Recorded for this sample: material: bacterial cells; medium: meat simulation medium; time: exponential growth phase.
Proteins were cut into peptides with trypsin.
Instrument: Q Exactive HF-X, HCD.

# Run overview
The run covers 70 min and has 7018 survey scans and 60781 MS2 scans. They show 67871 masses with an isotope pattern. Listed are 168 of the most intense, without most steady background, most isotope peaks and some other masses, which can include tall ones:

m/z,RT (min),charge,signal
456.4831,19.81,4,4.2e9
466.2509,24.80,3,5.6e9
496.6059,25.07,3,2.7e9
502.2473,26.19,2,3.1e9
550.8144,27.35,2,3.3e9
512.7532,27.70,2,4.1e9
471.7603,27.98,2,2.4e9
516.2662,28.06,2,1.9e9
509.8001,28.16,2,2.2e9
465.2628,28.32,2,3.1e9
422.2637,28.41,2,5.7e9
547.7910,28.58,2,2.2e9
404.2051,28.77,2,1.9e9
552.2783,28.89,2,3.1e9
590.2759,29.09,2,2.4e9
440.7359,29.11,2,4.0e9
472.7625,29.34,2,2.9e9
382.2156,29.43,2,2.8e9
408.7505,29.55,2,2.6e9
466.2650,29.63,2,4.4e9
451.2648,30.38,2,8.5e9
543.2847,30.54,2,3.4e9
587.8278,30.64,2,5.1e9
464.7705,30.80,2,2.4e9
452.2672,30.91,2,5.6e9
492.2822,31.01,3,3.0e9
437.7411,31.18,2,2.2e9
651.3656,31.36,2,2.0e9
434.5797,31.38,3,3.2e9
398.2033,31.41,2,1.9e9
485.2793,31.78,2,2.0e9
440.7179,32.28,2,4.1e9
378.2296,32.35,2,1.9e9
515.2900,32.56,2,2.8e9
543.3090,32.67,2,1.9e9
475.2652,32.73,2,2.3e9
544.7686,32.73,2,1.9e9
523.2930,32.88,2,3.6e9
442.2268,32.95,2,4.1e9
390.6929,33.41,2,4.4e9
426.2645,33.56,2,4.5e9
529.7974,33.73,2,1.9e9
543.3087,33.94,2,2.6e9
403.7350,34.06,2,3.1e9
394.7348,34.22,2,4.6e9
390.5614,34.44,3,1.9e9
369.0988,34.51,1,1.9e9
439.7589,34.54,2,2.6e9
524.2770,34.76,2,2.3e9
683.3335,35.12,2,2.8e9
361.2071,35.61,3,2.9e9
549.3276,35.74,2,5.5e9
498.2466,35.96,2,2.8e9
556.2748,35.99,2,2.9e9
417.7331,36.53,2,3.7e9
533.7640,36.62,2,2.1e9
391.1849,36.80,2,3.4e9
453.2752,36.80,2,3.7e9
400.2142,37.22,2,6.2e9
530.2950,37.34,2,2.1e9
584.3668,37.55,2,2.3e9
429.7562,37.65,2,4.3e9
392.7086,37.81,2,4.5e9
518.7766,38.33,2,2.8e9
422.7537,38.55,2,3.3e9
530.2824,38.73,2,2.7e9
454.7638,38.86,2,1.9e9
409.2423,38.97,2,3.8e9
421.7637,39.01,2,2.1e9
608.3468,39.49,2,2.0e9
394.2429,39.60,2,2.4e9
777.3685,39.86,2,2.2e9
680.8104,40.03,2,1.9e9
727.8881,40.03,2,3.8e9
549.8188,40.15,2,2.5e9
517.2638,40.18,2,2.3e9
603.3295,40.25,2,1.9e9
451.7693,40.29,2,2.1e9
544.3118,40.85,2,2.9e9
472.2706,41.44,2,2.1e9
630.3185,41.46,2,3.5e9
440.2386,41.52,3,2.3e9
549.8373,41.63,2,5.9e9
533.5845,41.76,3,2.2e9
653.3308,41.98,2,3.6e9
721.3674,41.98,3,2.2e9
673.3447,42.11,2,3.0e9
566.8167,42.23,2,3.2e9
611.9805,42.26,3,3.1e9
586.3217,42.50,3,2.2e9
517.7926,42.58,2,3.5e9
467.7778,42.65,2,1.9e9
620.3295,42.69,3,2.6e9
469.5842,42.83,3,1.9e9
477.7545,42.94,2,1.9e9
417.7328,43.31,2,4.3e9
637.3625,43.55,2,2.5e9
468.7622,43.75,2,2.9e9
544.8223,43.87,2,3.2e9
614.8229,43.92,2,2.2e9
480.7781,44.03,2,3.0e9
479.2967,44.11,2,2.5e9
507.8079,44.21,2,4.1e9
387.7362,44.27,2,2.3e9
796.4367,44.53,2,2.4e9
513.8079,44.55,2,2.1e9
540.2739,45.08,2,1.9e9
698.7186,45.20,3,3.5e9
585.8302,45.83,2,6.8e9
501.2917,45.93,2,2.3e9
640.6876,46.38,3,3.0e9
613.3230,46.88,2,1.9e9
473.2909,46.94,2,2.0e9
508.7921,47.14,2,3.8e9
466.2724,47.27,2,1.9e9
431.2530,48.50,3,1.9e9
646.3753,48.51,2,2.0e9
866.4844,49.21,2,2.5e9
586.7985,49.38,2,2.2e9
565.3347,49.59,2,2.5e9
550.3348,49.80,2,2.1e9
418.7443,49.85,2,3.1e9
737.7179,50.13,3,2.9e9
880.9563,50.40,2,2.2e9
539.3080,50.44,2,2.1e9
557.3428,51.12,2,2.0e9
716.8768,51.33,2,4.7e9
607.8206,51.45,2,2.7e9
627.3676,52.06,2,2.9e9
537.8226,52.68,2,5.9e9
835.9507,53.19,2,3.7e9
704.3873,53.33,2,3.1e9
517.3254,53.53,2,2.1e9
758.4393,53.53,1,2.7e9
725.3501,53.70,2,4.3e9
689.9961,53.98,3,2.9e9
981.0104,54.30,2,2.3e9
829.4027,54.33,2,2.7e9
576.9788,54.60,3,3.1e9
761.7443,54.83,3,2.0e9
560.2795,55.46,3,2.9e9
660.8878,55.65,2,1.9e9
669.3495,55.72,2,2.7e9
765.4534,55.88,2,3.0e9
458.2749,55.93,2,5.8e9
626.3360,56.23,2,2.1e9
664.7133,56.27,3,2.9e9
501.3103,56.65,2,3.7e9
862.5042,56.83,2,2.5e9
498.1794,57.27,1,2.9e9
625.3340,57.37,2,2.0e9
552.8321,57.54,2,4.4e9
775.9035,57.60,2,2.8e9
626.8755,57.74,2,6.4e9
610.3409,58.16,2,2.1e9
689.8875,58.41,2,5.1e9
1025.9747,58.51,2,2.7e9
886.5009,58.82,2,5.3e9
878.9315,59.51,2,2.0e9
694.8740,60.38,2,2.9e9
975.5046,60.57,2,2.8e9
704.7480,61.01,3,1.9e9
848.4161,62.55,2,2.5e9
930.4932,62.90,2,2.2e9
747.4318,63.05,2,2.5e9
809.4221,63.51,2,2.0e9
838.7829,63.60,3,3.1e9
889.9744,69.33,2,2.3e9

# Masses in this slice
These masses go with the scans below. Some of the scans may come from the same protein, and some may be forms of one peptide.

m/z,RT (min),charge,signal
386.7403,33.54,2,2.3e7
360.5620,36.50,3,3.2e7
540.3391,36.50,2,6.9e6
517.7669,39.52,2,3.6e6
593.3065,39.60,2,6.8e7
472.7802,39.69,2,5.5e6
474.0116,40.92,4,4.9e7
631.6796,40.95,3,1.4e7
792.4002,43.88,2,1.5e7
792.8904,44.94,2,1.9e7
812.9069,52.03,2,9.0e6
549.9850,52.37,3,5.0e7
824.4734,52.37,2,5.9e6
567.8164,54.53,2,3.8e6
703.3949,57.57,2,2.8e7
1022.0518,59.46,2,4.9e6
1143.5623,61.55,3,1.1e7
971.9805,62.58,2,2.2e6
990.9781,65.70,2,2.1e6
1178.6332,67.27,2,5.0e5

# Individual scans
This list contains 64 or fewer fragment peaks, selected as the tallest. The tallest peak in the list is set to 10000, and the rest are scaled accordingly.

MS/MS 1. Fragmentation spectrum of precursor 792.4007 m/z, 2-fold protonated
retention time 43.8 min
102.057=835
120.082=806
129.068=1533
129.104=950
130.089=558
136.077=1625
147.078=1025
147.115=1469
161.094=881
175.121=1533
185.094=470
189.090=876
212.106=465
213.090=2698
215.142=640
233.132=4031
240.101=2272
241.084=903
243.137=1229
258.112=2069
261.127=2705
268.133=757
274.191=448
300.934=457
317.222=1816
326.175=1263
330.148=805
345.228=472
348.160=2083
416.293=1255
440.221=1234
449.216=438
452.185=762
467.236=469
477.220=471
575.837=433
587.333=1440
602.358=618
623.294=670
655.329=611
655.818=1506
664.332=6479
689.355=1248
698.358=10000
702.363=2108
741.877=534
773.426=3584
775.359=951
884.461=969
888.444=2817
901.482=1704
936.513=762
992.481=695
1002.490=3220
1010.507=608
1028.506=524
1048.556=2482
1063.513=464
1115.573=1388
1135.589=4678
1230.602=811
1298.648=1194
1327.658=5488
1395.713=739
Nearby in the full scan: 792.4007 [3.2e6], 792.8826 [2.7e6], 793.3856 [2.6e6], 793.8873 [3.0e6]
Peptide call: TSPYSFQGNGEVGLK
Confidence: 99%
Marked peaks: {"E immonium": 102.057, "F immonium": 120.082, "y1-H2O": 129.104, "y1-NH3": 130.089, "Y immonium": 136.077, "y1": 147.115, "a2": 161.094, "b2": 189.090, "b3-H2O": 268.133, "y3": 317.222, "SPY-H2O internal": 330.148, "SPY internal": 348.160, "y4": 416.293, "y6": 602.358, "PYSFQ internal": 623.294, "y13-H2O 2+": 689.355, "y13 2+": 698.358, "y14 2+": 741.877, "y8": 773.426, "y9-NH3": 884.461, "y9": 901.482, "y10": 1048.556, "y11": 1135.589, "y12": 1298.648, "y13": 1395.713}

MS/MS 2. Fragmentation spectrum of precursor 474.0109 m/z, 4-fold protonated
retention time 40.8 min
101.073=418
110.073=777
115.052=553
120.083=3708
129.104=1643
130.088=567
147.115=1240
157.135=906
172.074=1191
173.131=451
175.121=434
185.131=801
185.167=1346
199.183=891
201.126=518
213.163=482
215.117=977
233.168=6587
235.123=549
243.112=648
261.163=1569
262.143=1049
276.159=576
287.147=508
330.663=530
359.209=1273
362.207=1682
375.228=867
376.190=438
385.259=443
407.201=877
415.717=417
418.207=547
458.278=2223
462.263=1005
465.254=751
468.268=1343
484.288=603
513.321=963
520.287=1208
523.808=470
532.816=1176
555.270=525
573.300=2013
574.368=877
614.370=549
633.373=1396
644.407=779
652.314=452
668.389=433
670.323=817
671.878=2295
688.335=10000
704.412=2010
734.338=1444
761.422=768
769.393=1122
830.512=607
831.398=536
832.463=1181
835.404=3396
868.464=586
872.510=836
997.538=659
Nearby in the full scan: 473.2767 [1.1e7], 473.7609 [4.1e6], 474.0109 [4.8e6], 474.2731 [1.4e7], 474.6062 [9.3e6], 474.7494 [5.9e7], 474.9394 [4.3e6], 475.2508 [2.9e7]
Peptide call: LDTNNPIKPVFVHENR
Confidence: 90%
Marked peaks: {"H immonium": 110.073, "F immonium": 120.083, "y1": 175.121, "a2": 201.126, "y3": 418.207, "y4": 555.270, "y11 2+": 668.389, "y8": 997.538}
Probable second peptide in the scan: LFDDVSPR, charge 2, m/z 474.75; its peaks: b2 261.163, y3 359.209, b3 376.190, y4 458.278, y6 688.335, y7 835.404

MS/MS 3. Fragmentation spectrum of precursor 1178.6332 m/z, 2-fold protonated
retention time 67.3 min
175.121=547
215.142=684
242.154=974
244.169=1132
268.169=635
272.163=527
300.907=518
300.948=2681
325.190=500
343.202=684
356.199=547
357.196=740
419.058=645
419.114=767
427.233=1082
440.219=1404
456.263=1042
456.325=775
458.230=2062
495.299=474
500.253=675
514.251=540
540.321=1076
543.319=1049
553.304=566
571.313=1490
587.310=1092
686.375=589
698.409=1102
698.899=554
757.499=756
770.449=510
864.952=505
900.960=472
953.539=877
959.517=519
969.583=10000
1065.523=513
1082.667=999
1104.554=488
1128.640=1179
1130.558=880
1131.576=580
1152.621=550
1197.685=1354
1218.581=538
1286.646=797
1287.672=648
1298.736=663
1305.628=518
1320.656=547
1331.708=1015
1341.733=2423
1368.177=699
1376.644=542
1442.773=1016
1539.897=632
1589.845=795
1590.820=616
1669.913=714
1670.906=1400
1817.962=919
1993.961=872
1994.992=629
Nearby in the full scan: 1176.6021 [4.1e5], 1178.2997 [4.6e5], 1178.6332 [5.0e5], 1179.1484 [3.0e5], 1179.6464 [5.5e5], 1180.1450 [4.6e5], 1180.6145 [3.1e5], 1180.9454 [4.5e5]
Peptide call: no peptide assigned
A peptide near this m/z would explain some peaks: AVANAIVEFTPADVESALALEVK, charge 2, m/z 1179.15; its peaks: b5 427.233, y13 1341.733, y14 1442.773, y15 1589.845, y17 1817.962

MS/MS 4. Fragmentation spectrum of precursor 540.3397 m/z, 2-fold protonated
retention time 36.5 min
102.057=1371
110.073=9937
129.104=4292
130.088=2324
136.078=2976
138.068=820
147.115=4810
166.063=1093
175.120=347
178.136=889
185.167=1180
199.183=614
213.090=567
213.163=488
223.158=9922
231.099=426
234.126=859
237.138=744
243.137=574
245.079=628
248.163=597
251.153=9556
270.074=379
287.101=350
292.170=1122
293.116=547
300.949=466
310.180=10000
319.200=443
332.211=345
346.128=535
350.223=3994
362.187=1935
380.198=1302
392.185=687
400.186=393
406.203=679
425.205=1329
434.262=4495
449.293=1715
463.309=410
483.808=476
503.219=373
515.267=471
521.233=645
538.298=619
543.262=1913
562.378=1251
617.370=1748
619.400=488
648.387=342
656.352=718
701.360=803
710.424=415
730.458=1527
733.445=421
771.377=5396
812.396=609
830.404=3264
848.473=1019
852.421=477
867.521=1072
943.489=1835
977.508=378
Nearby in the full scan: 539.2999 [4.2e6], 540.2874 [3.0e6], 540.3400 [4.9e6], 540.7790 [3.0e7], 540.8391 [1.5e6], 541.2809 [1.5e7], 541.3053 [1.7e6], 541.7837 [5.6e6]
Peptide call: IVHLGQIATK
Confidence: 99%
Marked peaks: {"H immonium": 110.073, "y1-H2O": 129.104, "y1-NH3": 130.088, "y1": 147.115, "a2": 185.167, "b2": 213.163, "y2": 248.163, "y3": 319.200, "b3-H2O": 332.211, "b3": 350.223, "y8 2+": 434.262, "b4": 463.309, "y6": 617.370, "b6": 648.387, "y7": 730.458, "y8": 867.521}

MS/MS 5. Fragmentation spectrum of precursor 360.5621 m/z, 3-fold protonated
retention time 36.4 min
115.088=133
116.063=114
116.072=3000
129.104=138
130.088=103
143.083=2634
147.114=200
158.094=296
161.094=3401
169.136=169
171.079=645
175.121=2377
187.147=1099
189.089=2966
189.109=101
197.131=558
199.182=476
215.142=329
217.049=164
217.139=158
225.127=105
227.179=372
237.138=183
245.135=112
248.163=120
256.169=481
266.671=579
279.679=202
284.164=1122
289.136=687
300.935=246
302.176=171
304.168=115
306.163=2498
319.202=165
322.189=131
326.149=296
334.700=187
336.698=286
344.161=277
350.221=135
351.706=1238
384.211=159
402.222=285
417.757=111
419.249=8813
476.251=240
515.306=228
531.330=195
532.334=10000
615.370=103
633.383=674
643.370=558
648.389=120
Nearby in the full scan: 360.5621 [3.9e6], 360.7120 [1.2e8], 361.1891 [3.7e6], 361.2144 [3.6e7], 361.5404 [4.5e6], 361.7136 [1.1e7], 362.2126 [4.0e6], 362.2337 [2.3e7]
Same neutral mass as scan 4, in a different charge state and at about the same time. The peaks in common include scan 4's b3, b6, y1, y2 and y3.
Peptide call: IVHLGQIATK
Confidence: 90%
Marked peaks: {"y2-NH3 2+": 116.072, "y1-H2O": 129.104, "y1-NH3": 130.088, "y1": 147.114, "y2": 248.163, "y3-NH3": 302.176, "y3": 319.202, "b3": 350.221, "b6": 648.389}

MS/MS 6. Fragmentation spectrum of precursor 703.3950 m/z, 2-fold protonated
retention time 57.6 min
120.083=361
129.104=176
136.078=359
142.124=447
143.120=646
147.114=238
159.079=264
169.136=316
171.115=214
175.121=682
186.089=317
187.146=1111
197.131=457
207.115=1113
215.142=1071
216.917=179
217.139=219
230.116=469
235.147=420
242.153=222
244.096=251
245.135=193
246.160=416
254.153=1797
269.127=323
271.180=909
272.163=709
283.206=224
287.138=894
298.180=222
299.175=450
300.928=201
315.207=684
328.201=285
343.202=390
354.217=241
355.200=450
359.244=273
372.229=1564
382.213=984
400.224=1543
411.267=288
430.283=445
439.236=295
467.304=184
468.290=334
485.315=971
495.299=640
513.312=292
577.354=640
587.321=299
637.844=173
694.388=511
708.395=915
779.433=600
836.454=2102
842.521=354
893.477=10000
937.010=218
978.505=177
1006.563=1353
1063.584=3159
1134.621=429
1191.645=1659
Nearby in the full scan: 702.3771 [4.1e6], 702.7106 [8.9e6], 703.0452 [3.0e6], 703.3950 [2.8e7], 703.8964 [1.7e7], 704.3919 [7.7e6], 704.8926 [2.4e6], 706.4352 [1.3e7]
Peptide call: LTGAGIGGAMFALAR
Confidence: 99%
Marked peaks: {"F immonium": 120.083, "GI-CO internal": 143.120, "TG internal": 159.079, "GI internal": 171.115, "y1": 175.121, "GAG internal": 186.089, "a2": 187.146, "b2-H2O": 197.131, "b2": 215.142, "TGA internal": 230.116, "AGI internal": 242.153, "y2": 246.160, "b3-H2O": 254.153, "b3": 272.163, "TGAG internal": 287.138, "GAGI internal": 299.175, "a4": 315.207, "b4": 343.202, "y3": 359.244, "a5": 372.229, "b5-H2O": 382.213, "b5": 400.224, "y4": 430.283, "a6": 485.315, "b6-H2O": 495.299, "b6": 513.312, "y5": 577.354, "y14-H2O 2+": 637.844, "prec-H2O 2+": 694.388, "y6": 708.395, "y7": 779.433, "y8": 836.454, "y9": 893.477, "y10": 1006.563, "y11": 1063.584, "y12": 1134.621, "y13": 1191.645}

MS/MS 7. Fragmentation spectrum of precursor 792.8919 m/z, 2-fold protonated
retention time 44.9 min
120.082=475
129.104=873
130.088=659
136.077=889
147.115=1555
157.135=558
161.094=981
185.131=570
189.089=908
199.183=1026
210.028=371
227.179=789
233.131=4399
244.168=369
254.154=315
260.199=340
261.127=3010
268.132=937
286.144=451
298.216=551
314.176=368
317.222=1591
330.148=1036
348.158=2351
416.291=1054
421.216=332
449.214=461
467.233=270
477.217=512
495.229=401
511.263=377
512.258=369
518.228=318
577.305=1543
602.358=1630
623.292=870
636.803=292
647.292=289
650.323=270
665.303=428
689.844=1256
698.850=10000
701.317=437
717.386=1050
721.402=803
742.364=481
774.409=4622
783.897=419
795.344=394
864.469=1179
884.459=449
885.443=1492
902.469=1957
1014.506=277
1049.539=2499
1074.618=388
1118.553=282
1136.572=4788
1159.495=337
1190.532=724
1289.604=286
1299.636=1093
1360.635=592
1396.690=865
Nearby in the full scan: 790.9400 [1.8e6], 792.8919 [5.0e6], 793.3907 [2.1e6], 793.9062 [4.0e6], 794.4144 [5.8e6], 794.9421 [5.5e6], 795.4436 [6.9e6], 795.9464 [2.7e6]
Compared with scan 1, the neutral mass is about 0.98 Da heavier. Shared peaks include scan 1's b2, y1, y3, y4 and y6. Moved by the same mass: scan 1's y8 to 774.409, y9 to 902.469, y10 to 1049.539, y11 to 1136.572, y12 to 1299.636.
Peptide call: TSPYSFQGN[Deamidated]GEVGLK
Confidence: 99%
Marked peaks: {"F immonium": 120.082, "y1-H2O": 129.104, "y1-NH3": 130.088, "Y immonium": 136.077, "y1": 147.115, "a2": 161.094, "b2": 189.089, "PY-CO internal": 233.131, "y2": 260.199, "PY internal": 261.127, "b3-H2O": 268.132, "b3": 286.144, "y3": 317.222, "SPY-H2O internal": 330.148, "SPY internal": 348.158, "y4": 416.291, "PYSF internal": 495.229, "b5-H2O": 518.228, "y6": 602.358, "PYSFQ internal": 623.292, "y12 2+": 650.323, "b6-H2O": 665.303, "y13-H2O 2+": 689.844, "y13 2+": 698.850, "y7": 717.386, "y14 2+": 742.364, "y8": 774.409, "y9-H2O": 884.459, "y9-NH3": 885.443, "y9": 902.469, "y10": 1049.539, "y11-H2O": 1118.553, "y11": 1136.572, "y12": 1299.636, "y13": 1396.690}

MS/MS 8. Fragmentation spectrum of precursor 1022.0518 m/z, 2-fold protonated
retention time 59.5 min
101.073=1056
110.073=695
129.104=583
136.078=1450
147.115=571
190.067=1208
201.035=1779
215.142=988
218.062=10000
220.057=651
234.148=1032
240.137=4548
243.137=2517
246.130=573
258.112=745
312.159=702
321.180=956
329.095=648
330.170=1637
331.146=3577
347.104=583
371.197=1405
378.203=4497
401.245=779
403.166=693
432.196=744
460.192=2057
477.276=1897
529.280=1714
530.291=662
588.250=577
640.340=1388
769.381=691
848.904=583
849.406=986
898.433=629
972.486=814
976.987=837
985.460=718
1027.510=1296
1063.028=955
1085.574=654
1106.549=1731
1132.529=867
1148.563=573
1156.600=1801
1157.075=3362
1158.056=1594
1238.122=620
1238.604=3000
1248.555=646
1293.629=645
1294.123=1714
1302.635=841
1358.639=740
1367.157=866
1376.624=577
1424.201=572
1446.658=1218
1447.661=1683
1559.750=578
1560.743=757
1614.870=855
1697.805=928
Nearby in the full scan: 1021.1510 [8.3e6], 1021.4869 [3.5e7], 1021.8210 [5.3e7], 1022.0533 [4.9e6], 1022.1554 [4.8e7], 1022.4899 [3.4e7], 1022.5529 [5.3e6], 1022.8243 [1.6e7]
Peptide call: LTDVPFTLAIDTNIPQER
Confidence: 90%
Marked peaks: {"Q immonium": 101.073, "b2": 215.142, "b3-H2O": 312.159, "b3": 330.170, "y4": 529.280, "y8": 972.486, "y9": 1085.574, "y14": 1614.870}

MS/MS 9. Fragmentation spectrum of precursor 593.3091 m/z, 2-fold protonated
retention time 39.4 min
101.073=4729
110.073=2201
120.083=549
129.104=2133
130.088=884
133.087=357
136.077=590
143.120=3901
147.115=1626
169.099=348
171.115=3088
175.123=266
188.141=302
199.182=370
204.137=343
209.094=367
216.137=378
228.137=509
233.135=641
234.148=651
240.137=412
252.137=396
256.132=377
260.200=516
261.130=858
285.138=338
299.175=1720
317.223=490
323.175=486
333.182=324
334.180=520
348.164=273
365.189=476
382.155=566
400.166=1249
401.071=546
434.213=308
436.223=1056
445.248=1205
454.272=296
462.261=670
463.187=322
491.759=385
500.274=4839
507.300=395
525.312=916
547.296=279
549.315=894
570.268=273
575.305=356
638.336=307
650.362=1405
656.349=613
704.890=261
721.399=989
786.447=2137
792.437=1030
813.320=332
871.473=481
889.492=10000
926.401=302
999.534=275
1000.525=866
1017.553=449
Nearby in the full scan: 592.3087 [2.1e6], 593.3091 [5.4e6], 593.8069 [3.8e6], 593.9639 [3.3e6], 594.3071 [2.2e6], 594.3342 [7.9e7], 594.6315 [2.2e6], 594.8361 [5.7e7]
Peptide call: DFHPNDSIIK
Confidence: 90%
Marked peaks: {"H immonium": 110.073, "F immonium": 120.083, "y1-H2O": 129.104, "y1-NH3": 130.088, "y1": 147.115, "y2": 260.200, "b3-H2O": 382.155, "b3": 400.166, "y8 2+": 462.261, "y7": 786.447, "b7": 813.320, "b8": 926.401}

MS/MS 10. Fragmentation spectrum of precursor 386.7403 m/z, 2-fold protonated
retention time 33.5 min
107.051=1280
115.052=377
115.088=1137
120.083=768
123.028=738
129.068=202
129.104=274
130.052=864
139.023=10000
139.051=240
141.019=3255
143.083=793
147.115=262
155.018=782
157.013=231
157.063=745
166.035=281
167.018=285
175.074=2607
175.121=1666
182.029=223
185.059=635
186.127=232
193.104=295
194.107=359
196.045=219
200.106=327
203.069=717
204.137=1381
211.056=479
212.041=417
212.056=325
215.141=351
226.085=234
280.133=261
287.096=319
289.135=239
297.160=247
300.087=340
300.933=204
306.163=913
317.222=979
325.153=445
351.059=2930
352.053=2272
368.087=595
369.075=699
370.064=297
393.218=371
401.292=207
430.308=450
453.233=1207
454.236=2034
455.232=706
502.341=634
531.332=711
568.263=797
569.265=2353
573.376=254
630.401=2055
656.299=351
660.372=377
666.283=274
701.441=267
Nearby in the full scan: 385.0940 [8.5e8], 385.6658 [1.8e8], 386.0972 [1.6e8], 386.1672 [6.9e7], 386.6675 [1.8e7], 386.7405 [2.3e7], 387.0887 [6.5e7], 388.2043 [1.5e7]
Peptide call: AAGATILR
Confidence: 90%
Marked peaks: {"a2": 115.088, "b2": 143.083, "y1": 175.121, "b3": 200.106, "y3": 401.292, "y4": 502.341, "y5": 573.376, "y6": 630.401, "y7": 701.441}

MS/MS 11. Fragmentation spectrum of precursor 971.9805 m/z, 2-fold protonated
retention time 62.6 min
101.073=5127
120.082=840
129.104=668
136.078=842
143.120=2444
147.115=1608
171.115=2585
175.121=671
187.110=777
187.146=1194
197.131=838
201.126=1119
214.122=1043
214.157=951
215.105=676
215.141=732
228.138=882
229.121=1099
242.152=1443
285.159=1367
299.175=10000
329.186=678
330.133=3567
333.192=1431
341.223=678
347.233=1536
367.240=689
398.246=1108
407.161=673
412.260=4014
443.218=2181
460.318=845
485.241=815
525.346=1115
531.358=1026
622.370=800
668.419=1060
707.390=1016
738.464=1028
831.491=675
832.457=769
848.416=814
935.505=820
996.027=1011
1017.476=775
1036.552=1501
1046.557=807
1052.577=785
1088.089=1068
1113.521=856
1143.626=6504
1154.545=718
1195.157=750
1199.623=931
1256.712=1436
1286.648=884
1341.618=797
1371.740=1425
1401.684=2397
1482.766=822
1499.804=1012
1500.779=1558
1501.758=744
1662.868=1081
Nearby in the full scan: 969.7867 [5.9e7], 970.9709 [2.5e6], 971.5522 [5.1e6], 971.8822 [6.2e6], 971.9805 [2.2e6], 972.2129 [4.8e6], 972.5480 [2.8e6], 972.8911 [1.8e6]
Peptide call: DVDLVDSYTDIFQVGTR
Confidence: 90%
Marked peaks: {"Q immonium": 101.073, "F immonium": 120.082, "Y immonium": 136.078, "y1": 175.121, "a2": 187.110, "b2": 215.105, "QVG internal": 285.159, "b3": 330.133, "y3": 333.192, "b4": 443.218, "y6": 707.390, "y8": 935.505, "y9": 1036.552, "y10": 1199.623, "y11": 1286.648, "y12": 1401.684}

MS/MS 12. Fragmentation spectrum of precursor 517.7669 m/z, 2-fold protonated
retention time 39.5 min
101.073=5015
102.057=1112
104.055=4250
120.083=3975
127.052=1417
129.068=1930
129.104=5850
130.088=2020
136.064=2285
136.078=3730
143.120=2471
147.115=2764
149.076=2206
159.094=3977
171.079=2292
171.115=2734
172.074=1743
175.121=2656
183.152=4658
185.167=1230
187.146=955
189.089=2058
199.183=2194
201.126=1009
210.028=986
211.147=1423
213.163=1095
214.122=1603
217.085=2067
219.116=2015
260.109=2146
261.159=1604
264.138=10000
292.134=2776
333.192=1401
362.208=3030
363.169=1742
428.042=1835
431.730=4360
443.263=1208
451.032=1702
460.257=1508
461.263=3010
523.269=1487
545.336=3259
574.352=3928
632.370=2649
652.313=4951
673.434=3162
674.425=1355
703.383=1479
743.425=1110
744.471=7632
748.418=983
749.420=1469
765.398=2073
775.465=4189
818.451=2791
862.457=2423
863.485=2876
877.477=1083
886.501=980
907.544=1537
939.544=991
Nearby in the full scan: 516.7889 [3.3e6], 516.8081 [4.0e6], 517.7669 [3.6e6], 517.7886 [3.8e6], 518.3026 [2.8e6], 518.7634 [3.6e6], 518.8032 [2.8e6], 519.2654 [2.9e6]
Peptide call: TDWSPSTIK
Confidence: 90%
Marked peaks: {"y1-H2O": 129.104, "y1-NH3": 130.088, "y1": 147.115, "W immonium": 159.094, "a2": 189.089, "b2": 217.085, "y5": 545.336, "y6": 632.370, "y7": 818.451}
Probable second peptide in the scan: GNPIENSFR, charge 2, m/z 517.26; its peaks: b2 172.074, y1 175.121, y4 523.269, y5 652.313, y6 765.398, y7 862.457

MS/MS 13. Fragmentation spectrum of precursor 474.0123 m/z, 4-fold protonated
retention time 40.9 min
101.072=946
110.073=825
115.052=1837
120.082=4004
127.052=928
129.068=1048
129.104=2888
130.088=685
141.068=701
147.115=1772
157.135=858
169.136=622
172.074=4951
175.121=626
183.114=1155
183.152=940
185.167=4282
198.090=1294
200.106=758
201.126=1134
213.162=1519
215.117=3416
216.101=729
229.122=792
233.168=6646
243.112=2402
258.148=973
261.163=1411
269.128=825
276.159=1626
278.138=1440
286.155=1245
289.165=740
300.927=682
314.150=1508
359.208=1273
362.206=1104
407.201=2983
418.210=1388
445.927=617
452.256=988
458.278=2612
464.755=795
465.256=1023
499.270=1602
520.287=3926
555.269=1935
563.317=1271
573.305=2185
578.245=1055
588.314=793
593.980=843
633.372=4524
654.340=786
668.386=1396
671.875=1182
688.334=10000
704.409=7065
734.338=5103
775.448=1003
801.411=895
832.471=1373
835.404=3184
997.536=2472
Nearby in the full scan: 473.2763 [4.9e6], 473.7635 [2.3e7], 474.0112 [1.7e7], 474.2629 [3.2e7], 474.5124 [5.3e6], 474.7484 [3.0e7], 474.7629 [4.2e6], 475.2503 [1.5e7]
The same precursor as scan 2 and at about the same time. The peaks in common include scan 2's y1, y3, y4, y8 and y11 2+.
Peptide call: LDTNNPIKPVFVHENR
Confidence: 99%
Marked peaks: {"H immonium": 110.073, "F immonium": 120.082, "y1": 175.121, "a2": 201.126, "b2": 229.122, "y4 2+": 278.138, "y2": 289.165, "y3": 418.210, "y11 3+": 445.927, "y8 2+": 499.270, "y4": 555.269, "y9 2+": 563.317, "y15 3+": 593.980, "y5": 654.340, "y11 2+": 668.386, "y6": 801.411, "y8": 997.536}
Probable second peptide in the scan: LFDDVSPR, charge 2, m/z 474.75; its peaks: b2 261.163, y3 359.208, y4 458.278, y5 573.305, y6 688.334, y7 835.404

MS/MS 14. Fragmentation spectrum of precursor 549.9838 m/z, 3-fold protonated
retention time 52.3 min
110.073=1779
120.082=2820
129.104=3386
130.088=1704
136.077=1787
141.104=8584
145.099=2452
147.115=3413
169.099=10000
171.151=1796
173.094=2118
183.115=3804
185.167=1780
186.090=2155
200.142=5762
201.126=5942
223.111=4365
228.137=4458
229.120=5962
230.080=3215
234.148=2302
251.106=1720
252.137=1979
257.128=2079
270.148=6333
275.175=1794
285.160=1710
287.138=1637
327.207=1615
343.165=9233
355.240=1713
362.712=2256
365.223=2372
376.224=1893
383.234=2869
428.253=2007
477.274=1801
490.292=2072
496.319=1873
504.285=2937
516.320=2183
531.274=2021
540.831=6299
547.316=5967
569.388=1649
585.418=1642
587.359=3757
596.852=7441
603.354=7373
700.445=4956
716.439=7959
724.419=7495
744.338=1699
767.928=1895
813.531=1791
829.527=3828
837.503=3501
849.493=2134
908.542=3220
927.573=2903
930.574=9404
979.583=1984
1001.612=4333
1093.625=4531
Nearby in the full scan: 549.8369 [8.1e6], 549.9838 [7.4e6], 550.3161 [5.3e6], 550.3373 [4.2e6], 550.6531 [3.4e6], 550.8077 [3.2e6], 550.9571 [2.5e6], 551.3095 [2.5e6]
Peptide call: LDNLVNAAIHAGALGAK
Confidence: 99%
Marked peaks: {"H immonium": 110.073, "y1-H2O": 129.104, "y1-NH3": 130.088, "y1": 147.115, "y2-H2O": 200.142, "a2": 201.126, "b2": 229.120, "NAA internal": 257.128, "y3": 275.175, "VNA internal": 285.160, "NLV internal": 327.207, "b3": 343.165, "y8 2+": 362.712, "y11 2+": 490.292, "y6": 516.320, "y12 2+": 547.316, "y7": 587.359, "y13 2+": 596.852, "y8": 724.419, "y16 2+": 767.928, "y9": 837.503, "y10": 908.542, "y11": 979.583, "y12": 1093.625}
Probable second peptide in the scan: TANIDVLVVR, charge 2, m/z 550.34; its peaks: b2 173.094, b3 287.138, y5 585.418, y6 700.445, y7 813.531, y8 927.573

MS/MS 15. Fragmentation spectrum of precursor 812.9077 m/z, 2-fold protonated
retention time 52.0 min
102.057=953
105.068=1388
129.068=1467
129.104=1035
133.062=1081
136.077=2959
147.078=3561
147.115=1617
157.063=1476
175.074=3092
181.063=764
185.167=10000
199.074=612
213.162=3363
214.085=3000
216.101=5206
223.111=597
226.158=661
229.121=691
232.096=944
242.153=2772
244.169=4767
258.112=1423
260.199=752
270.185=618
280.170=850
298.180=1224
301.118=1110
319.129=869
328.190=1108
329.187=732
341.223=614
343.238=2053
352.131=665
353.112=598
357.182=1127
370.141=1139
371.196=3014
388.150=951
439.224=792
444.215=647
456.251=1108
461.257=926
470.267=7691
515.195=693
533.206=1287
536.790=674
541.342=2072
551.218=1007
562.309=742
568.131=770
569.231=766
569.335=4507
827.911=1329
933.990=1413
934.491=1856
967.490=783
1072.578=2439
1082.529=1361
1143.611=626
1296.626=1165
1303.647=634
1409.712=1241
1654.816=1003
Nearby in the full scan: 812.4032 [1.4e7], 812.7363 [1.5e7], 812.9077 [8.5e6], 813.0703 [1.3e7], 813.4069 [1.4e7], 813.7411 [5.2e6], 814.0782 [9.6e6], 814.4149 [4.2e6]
Peptide call: SQLDVDYELTWQK
Confidence: 99%
Marked peaks: {"E immonium": 102.057, "y1-H2O": 129.104, "Y immonium": 136.077, "y1": 147.115, "b2-NH3": 199.074, "b2": 216.101, "b3": 329.187, "b4": 444.215, "y3": 461.257, "y4": 562.309, "y8": 1082.529, "y10": 1296.626, "y11": 1409.712}

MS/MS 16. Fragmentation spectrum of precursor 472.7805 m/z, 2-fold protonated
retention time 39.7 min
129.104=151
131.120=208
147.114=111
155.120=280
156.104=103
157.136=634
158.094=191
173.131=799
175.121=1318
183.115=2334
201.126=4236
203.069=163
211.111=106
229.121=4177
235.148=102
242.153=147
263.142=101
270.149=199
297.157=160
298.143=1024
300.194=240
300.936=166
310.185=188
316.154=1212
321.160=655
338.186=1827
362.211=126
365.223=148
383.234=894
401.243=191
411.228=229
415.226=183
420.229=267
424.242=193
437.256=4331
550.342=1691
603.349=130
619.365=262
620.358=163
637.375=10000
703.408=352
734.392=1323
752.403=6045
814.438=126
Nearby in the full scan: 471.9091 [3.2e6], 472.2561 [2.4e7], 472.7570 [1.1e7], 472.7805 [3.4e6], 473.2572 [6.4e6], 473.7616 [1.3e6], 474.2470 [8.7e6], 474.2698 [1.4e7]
Peptide call: LQDILSQK
Confidence: 80%
Runners-up: something else - 20%
Marked peaks: {"y1-H2O": 129.104, "y1": 147.114, "b2": 242.153, "y3": 362.211, "y6": 703.408, "y7-NH3": 814.438}

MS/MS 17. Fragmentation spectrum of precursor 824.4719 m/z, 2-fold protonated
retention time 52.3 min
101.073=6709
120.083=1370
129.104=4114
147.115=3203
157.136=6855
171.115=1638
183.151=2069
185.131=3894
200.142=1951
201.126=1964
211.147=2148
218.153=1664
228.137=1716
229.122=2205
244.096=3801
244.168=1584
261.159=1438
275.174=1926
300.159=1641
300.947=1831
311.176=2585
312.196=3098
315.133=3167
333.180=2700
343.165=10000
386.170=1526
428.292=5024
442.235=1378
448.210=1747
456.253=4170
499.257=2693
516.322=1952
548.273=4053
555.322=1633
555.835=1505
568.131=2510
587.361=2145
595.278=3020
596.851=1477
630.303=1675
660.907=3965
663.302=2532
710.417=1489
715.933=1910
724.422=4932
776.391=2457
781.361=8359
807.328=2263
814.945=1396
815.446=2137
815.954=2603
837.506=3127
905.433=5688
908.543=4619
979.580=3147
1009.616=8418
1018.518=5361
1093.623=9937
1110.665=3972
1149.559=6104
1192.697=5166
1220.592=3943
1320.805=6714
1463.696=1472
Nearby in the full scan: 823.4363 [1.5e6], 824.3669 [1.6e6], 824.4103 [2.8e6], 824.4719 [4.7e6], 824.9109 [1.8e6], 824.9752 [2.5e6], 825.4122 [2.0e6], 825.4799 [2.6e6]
The same neutral mass as scan 14, at another charge and at about the same time. Recurring here: that scan's y6, y7, y8, y9, y10, y11, y12 and y13 2+.
Peptide call: LDNLVNAAIHAGALGAK
Confidence: 99%
Marked peaks: {"y1-H2O": 129.104, "y1": 147.115, "y2-H2O": 200.142, "a2": 201.126, "y2": 218.153, "b2": 229.122, "y3": 275.174, "b3": 343.165, "DNLV internal": 442.235, "b4": 456.253, "y6": 516.322, "b5": 555.322, "y7": 587.361, "y13 2+": 596.851, "y15 2+": 710.417, "y8": 724.422, "prec-NH3 2+": 815.954, "y9": 837.506, "y10": 908.543, "y11": 979.580, "y12": 1093.623, "y13": 1192.697}
Probable second peptide in the scan: AIDQAMIELDGTENK, charge 2, m/z 824.41; its peaks: b2 185.131, y2 261.159, b3 300.159, b5 499.257, y5 548.273, b6 630.303, y6 663.302, y7 776.391, y8 905.433, y9 1018.518, y10 1149.559, y11 1220.592, y13 1463.696

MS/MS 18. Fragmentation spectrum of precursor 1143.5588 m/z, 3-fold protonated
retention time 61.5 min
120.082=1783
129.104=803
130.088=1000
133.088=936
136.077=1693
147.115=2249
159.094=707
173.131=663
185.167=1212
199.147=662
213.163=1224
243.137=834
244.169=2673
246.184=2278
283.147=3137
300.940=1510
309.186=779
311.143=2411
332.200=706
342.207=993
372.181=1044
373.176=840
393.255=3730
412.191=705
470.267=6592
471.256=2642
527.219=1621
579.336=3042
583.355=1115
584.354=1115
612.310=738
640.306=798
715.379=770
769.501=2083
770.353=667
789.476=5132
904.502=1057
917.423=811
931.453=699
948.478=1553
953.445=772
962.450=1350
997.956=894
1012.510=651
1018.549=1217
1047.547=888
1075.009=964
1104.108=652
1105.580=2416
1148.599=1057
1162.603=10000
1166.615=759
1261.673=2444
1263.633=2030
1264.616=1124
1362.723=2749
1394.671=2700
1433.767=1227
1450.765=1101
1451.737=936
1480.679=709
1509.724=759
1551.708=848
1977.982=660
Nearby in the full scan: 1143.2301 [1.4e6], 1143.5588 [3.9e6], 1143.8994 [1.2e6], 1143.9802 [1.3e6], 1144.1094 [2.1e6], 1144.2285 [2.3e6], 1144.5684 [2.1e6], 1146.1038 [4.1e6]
Peptide call: YFTDIEETISHGSASGLDAATVGSNDPIWFVK picked at isotope +1
Confidence: 99%
Marked peaks: {"F immonium": 120.082, "y1-H2O": 129.104, "y1-NH3": 130.088, "Y immonium": 136.077, "y1": 147.115, "W immonium": 159.094, "IE internal": 243.137, "y2": 246.184, "a2": 283.147, "b2": 311.143, "IEE internal": 372.181, "SGLD internal": 373.176, "y3": 393.255, "b3": 412.191, "b4": 527.219, "y4": 579.336, "a5": 612.310, "b5": 640.306, "y6": 789.476, "y7": 904.502, "b18-H2O 2+": 953.445, "b18 2+": 962.450, "b19 2+": 997.956, "y8": 1018.549, "b21-H2O 2+": 1075.009, "y9": 1105.580, "y10": 1162.603, "y11": 1261.673, "y12": 1362.723, "y13": 1433.767, "b13": 1480.679, "b14": 1551.708}

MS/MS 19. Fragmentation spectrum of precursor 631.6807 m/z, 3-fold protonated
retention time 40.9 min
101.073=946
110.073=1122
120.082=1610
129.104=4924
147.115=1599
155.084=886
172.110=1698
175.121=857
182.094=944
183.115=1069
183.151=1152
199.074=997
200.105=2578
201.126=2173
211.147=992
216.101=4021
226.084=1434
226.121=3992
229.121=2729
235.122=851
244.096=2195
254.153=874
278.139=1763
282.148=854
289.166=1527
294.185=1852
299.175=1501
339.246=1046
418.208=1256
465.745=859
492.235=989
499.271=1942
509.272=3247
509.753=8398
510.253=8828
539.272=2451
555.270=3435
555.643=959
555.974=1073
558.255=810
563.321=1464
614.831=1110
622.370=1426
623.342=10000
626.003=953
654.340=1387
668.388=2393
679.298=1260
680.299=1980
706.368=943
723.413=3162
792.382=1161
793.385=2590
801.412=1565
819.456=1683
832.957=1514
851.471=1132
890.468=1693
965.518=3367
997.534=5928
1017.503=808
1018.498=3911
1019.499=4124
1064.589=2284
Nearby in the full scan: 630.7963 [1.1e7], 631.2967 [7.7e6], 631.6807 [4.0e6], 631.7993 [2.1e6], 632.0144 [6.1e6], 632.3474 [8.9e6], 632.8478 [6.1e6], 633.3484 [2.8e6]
The same neutral mass as scan 13, at another charge and at about the same time. The peaks in common include that scan's y4, y4 2+, y5, y6, y8, y8 2+, y9 2+ and y11 2+.
Peptide call: LDTNNPIKPVFVHENR
Confidence: 99%
Marked peaks: {"H immonium": 110.073, "F immonium": 120.082, "y1": 175.121, "a2": 201.126, "b2": 229.121, "y4 2+": 278.139, "y2": 289.166, "PIK internal": 339.246, "y3": 418.208, "y8 2+": 499.271, "y4": 555.270, "y14 3+": 555.643, "y14 3+ isotope": 555.974, "b5": 558.255, "y9 2+": 563.321, "prec-NH3 3+": 626.003, "y5": 654.340, "y11 2+": 668.388, "y6": 801.412, "y14 2+": 832.957, "y15 2+": 890.468, "y8": 997.534}
Probable second peptide in the scan: QAVNQTLSQFK, charge 2, m/z 632.35; its peaks: y1 147.115, b2 200.105, y2 294.185, b3 299.175, y6 723.413, y7 851.471, y8 965.518, y9 1064.589

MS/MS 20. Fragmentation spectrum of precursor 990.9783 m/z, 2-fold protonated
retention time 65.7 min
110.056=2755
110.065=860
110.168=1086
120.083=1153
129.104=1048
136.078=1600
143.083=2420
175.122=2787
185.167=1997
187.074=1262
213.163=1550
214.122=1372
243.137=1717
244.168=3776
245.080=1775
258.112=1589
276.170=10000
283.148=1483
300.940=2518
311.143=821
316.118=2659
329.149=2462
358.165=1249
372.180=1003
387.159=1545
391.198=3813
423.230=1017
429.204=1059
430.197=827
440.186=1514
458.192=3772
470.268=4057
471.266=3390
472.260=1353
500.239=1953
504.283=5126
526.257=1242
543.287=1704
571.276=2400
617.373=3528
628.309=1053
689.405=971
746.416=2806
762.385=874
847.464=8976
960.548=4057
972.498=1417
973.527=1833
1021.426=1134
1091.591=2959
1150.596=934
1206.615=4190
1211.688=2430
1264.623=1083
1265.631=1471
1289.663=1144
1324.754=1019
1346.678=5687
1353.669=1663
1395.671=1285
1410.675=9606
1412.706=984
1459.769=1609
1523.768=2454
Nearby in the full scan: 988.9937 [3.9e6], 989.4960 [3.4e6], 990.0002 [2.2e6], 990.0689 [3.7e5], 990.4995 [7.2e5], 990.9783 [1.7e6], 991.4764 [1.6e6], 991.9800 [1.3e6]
Peptide call: AAADELGM[Oxidation]DMITEILDTR
Confidence: 99%
Marked peaks: {"b2": 143.083, "y1": 175.122, "AD internal": 187.074, "b3": 214.122, "EL internal": 243.137, "DE internal": 245.080, "AAD internal": 258.112, "y2": 276.170, "b4-H2O": 311.143, "ADE internal": 316.118, "b4": 329.149, "DEL internal": 358.165, "y3": 391.198, "ADEL internal": 429.204, "a5": 430.197, "b5-H2O": 440.186, "b5": 458.192, "y4": 504.283, "a6": 543.287, "b6": 571.276, "y5": 617.373, "b7": 628.309, "y6": 746.416, "y13 2+": 762.385, "y7": 847.464, "y8": 960.548, "y9": 1091.591, "y10": 1206.615, "y11-CH4SO": 1289.663, "y12-CH4SO": 1346.678, "y11": 1353.669, "y12": 1410.675, "y13-CH4SO": 1459.769, "y13": 1523.768}

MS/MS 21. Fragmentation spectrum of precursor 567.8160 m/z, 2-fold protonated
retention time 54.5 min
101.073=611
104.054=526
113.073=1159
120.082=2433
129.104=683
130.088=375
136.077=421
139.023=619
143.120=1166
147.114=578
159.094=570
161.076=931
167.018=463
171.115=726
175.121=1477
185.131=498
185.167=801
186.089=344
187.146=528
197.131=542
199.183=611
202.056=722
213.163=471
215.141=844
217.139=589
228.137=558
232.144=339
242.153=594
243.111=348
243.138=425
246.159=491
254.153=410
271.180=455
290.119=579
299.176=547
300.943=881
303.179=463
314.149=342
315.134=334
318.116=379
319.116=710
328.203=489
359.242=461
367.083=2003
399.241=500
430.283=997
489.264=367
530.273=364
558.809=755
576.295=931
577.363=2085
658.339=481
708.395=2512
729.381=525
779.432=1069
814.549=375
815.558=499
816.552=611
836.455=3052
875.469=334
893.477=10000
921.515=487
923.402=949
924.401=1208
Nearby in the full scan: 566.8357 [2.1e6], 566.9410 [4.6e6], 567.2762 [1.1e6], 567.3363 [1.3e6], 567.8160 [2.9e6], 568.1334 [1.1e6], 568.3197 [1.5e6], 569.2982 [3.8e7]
Compared with scan 6, the neutral mass is about 271.16 Da lighter. Shared peaks include scan 6's y1, y2, y3, y4, y6, y7, y8 and y9. Shifted by that mass: scan 6's b6 to 242.153 (b3 here).
Peptide call: AGIGGAMFALAR
Confidence: 99%
Marked peaks: {"a2": 101.073, "M immonium": 104.054, "F immonium": 120.082, "GI-CO internal": 143.120, "GI internal": 171.115, "y1": 175.121, "AL internal": 185.131, "GGA internal": 186.089, "GIG internal": 228.137, "b3": 242.153, "y2": 246.159, "a4": 271.180, "b4": 299.176, "y3": 359.242, "y4": 430.283, "prec-H2O 2+": 558.809, "y6": 708.395, "y7": 779.432, "y8": 836.455, "y9": 893.477}

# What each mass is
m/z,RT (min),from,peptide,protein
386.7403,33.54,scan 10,AAGATILR,aroF
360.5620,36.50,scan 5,IVHLGQIATK,mvk
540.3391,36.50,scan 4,IVHLGQIATK,mvk
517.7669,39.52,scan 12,TDWSPSTIK,CopY/TcrY family copper transport repressor (A0AB35FX90)
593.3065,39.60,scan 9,DFHPNDSIIK,aroF
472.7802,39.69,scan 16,LQDILSQK (uncertain),"CopY/TcrY family copper transport repressor (A0AB35FX90), if the peptide is right"
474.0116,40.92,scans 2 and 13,LDTNNPIKPVFVHENR,aroF
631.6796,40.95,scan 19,LDTNNPIKPVFVHENR,aroF
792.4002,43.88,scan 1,TSPYSFQGNGEVGLK,aroF
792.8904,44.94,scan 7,TSPYSFQGN[Deamidated]GEVGLK,aroF
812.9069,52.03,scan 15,SQLDVDYELTWQK,mvk
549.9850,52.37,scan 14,LDNLVNAAIHAGALGAK,mvk
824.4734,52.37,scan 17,LDNLVNAAIHAGALGAK,mvk
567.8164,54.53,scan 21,AGIGGAMFALAR,mvk
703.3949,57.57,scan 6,LTGAGIGGAMFALAR,mvk
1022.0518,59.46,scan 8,LTDVPFTLAIDTNIPQER,mvk
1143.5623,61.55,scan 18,YFTDIEETISHGSASGLDAATVGSNDPIWFVK picked at isotope +1,mvk
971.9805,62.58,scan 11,DVDLVDSYTDIFQVGTR,aroF
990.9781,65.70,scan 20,AAADELGM[Oxidation]DMITEILDTR,aroF
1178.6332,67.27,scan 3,no label,-

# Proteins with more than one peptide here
- Scans 1, 2, 7, 9, 10, 11, 13, 19 and 20: 6 peptides of 3-deoxy-7-phosphoheptulonate synthase (aroF, A0AB35G0V1). These scans cover residues 18-33, 70-79, 114-121, 129-143 and 147-181 of its 336 residues.
- Scans 4, 5, 6, 8, 14, 15, 17, 18 and 21: 7 peptides of Mevalonate kinase (mvk, A0AB35G0V3). These scans cover residues 84-101, 132-163, 198-220 and 254-285 of its 310 residues.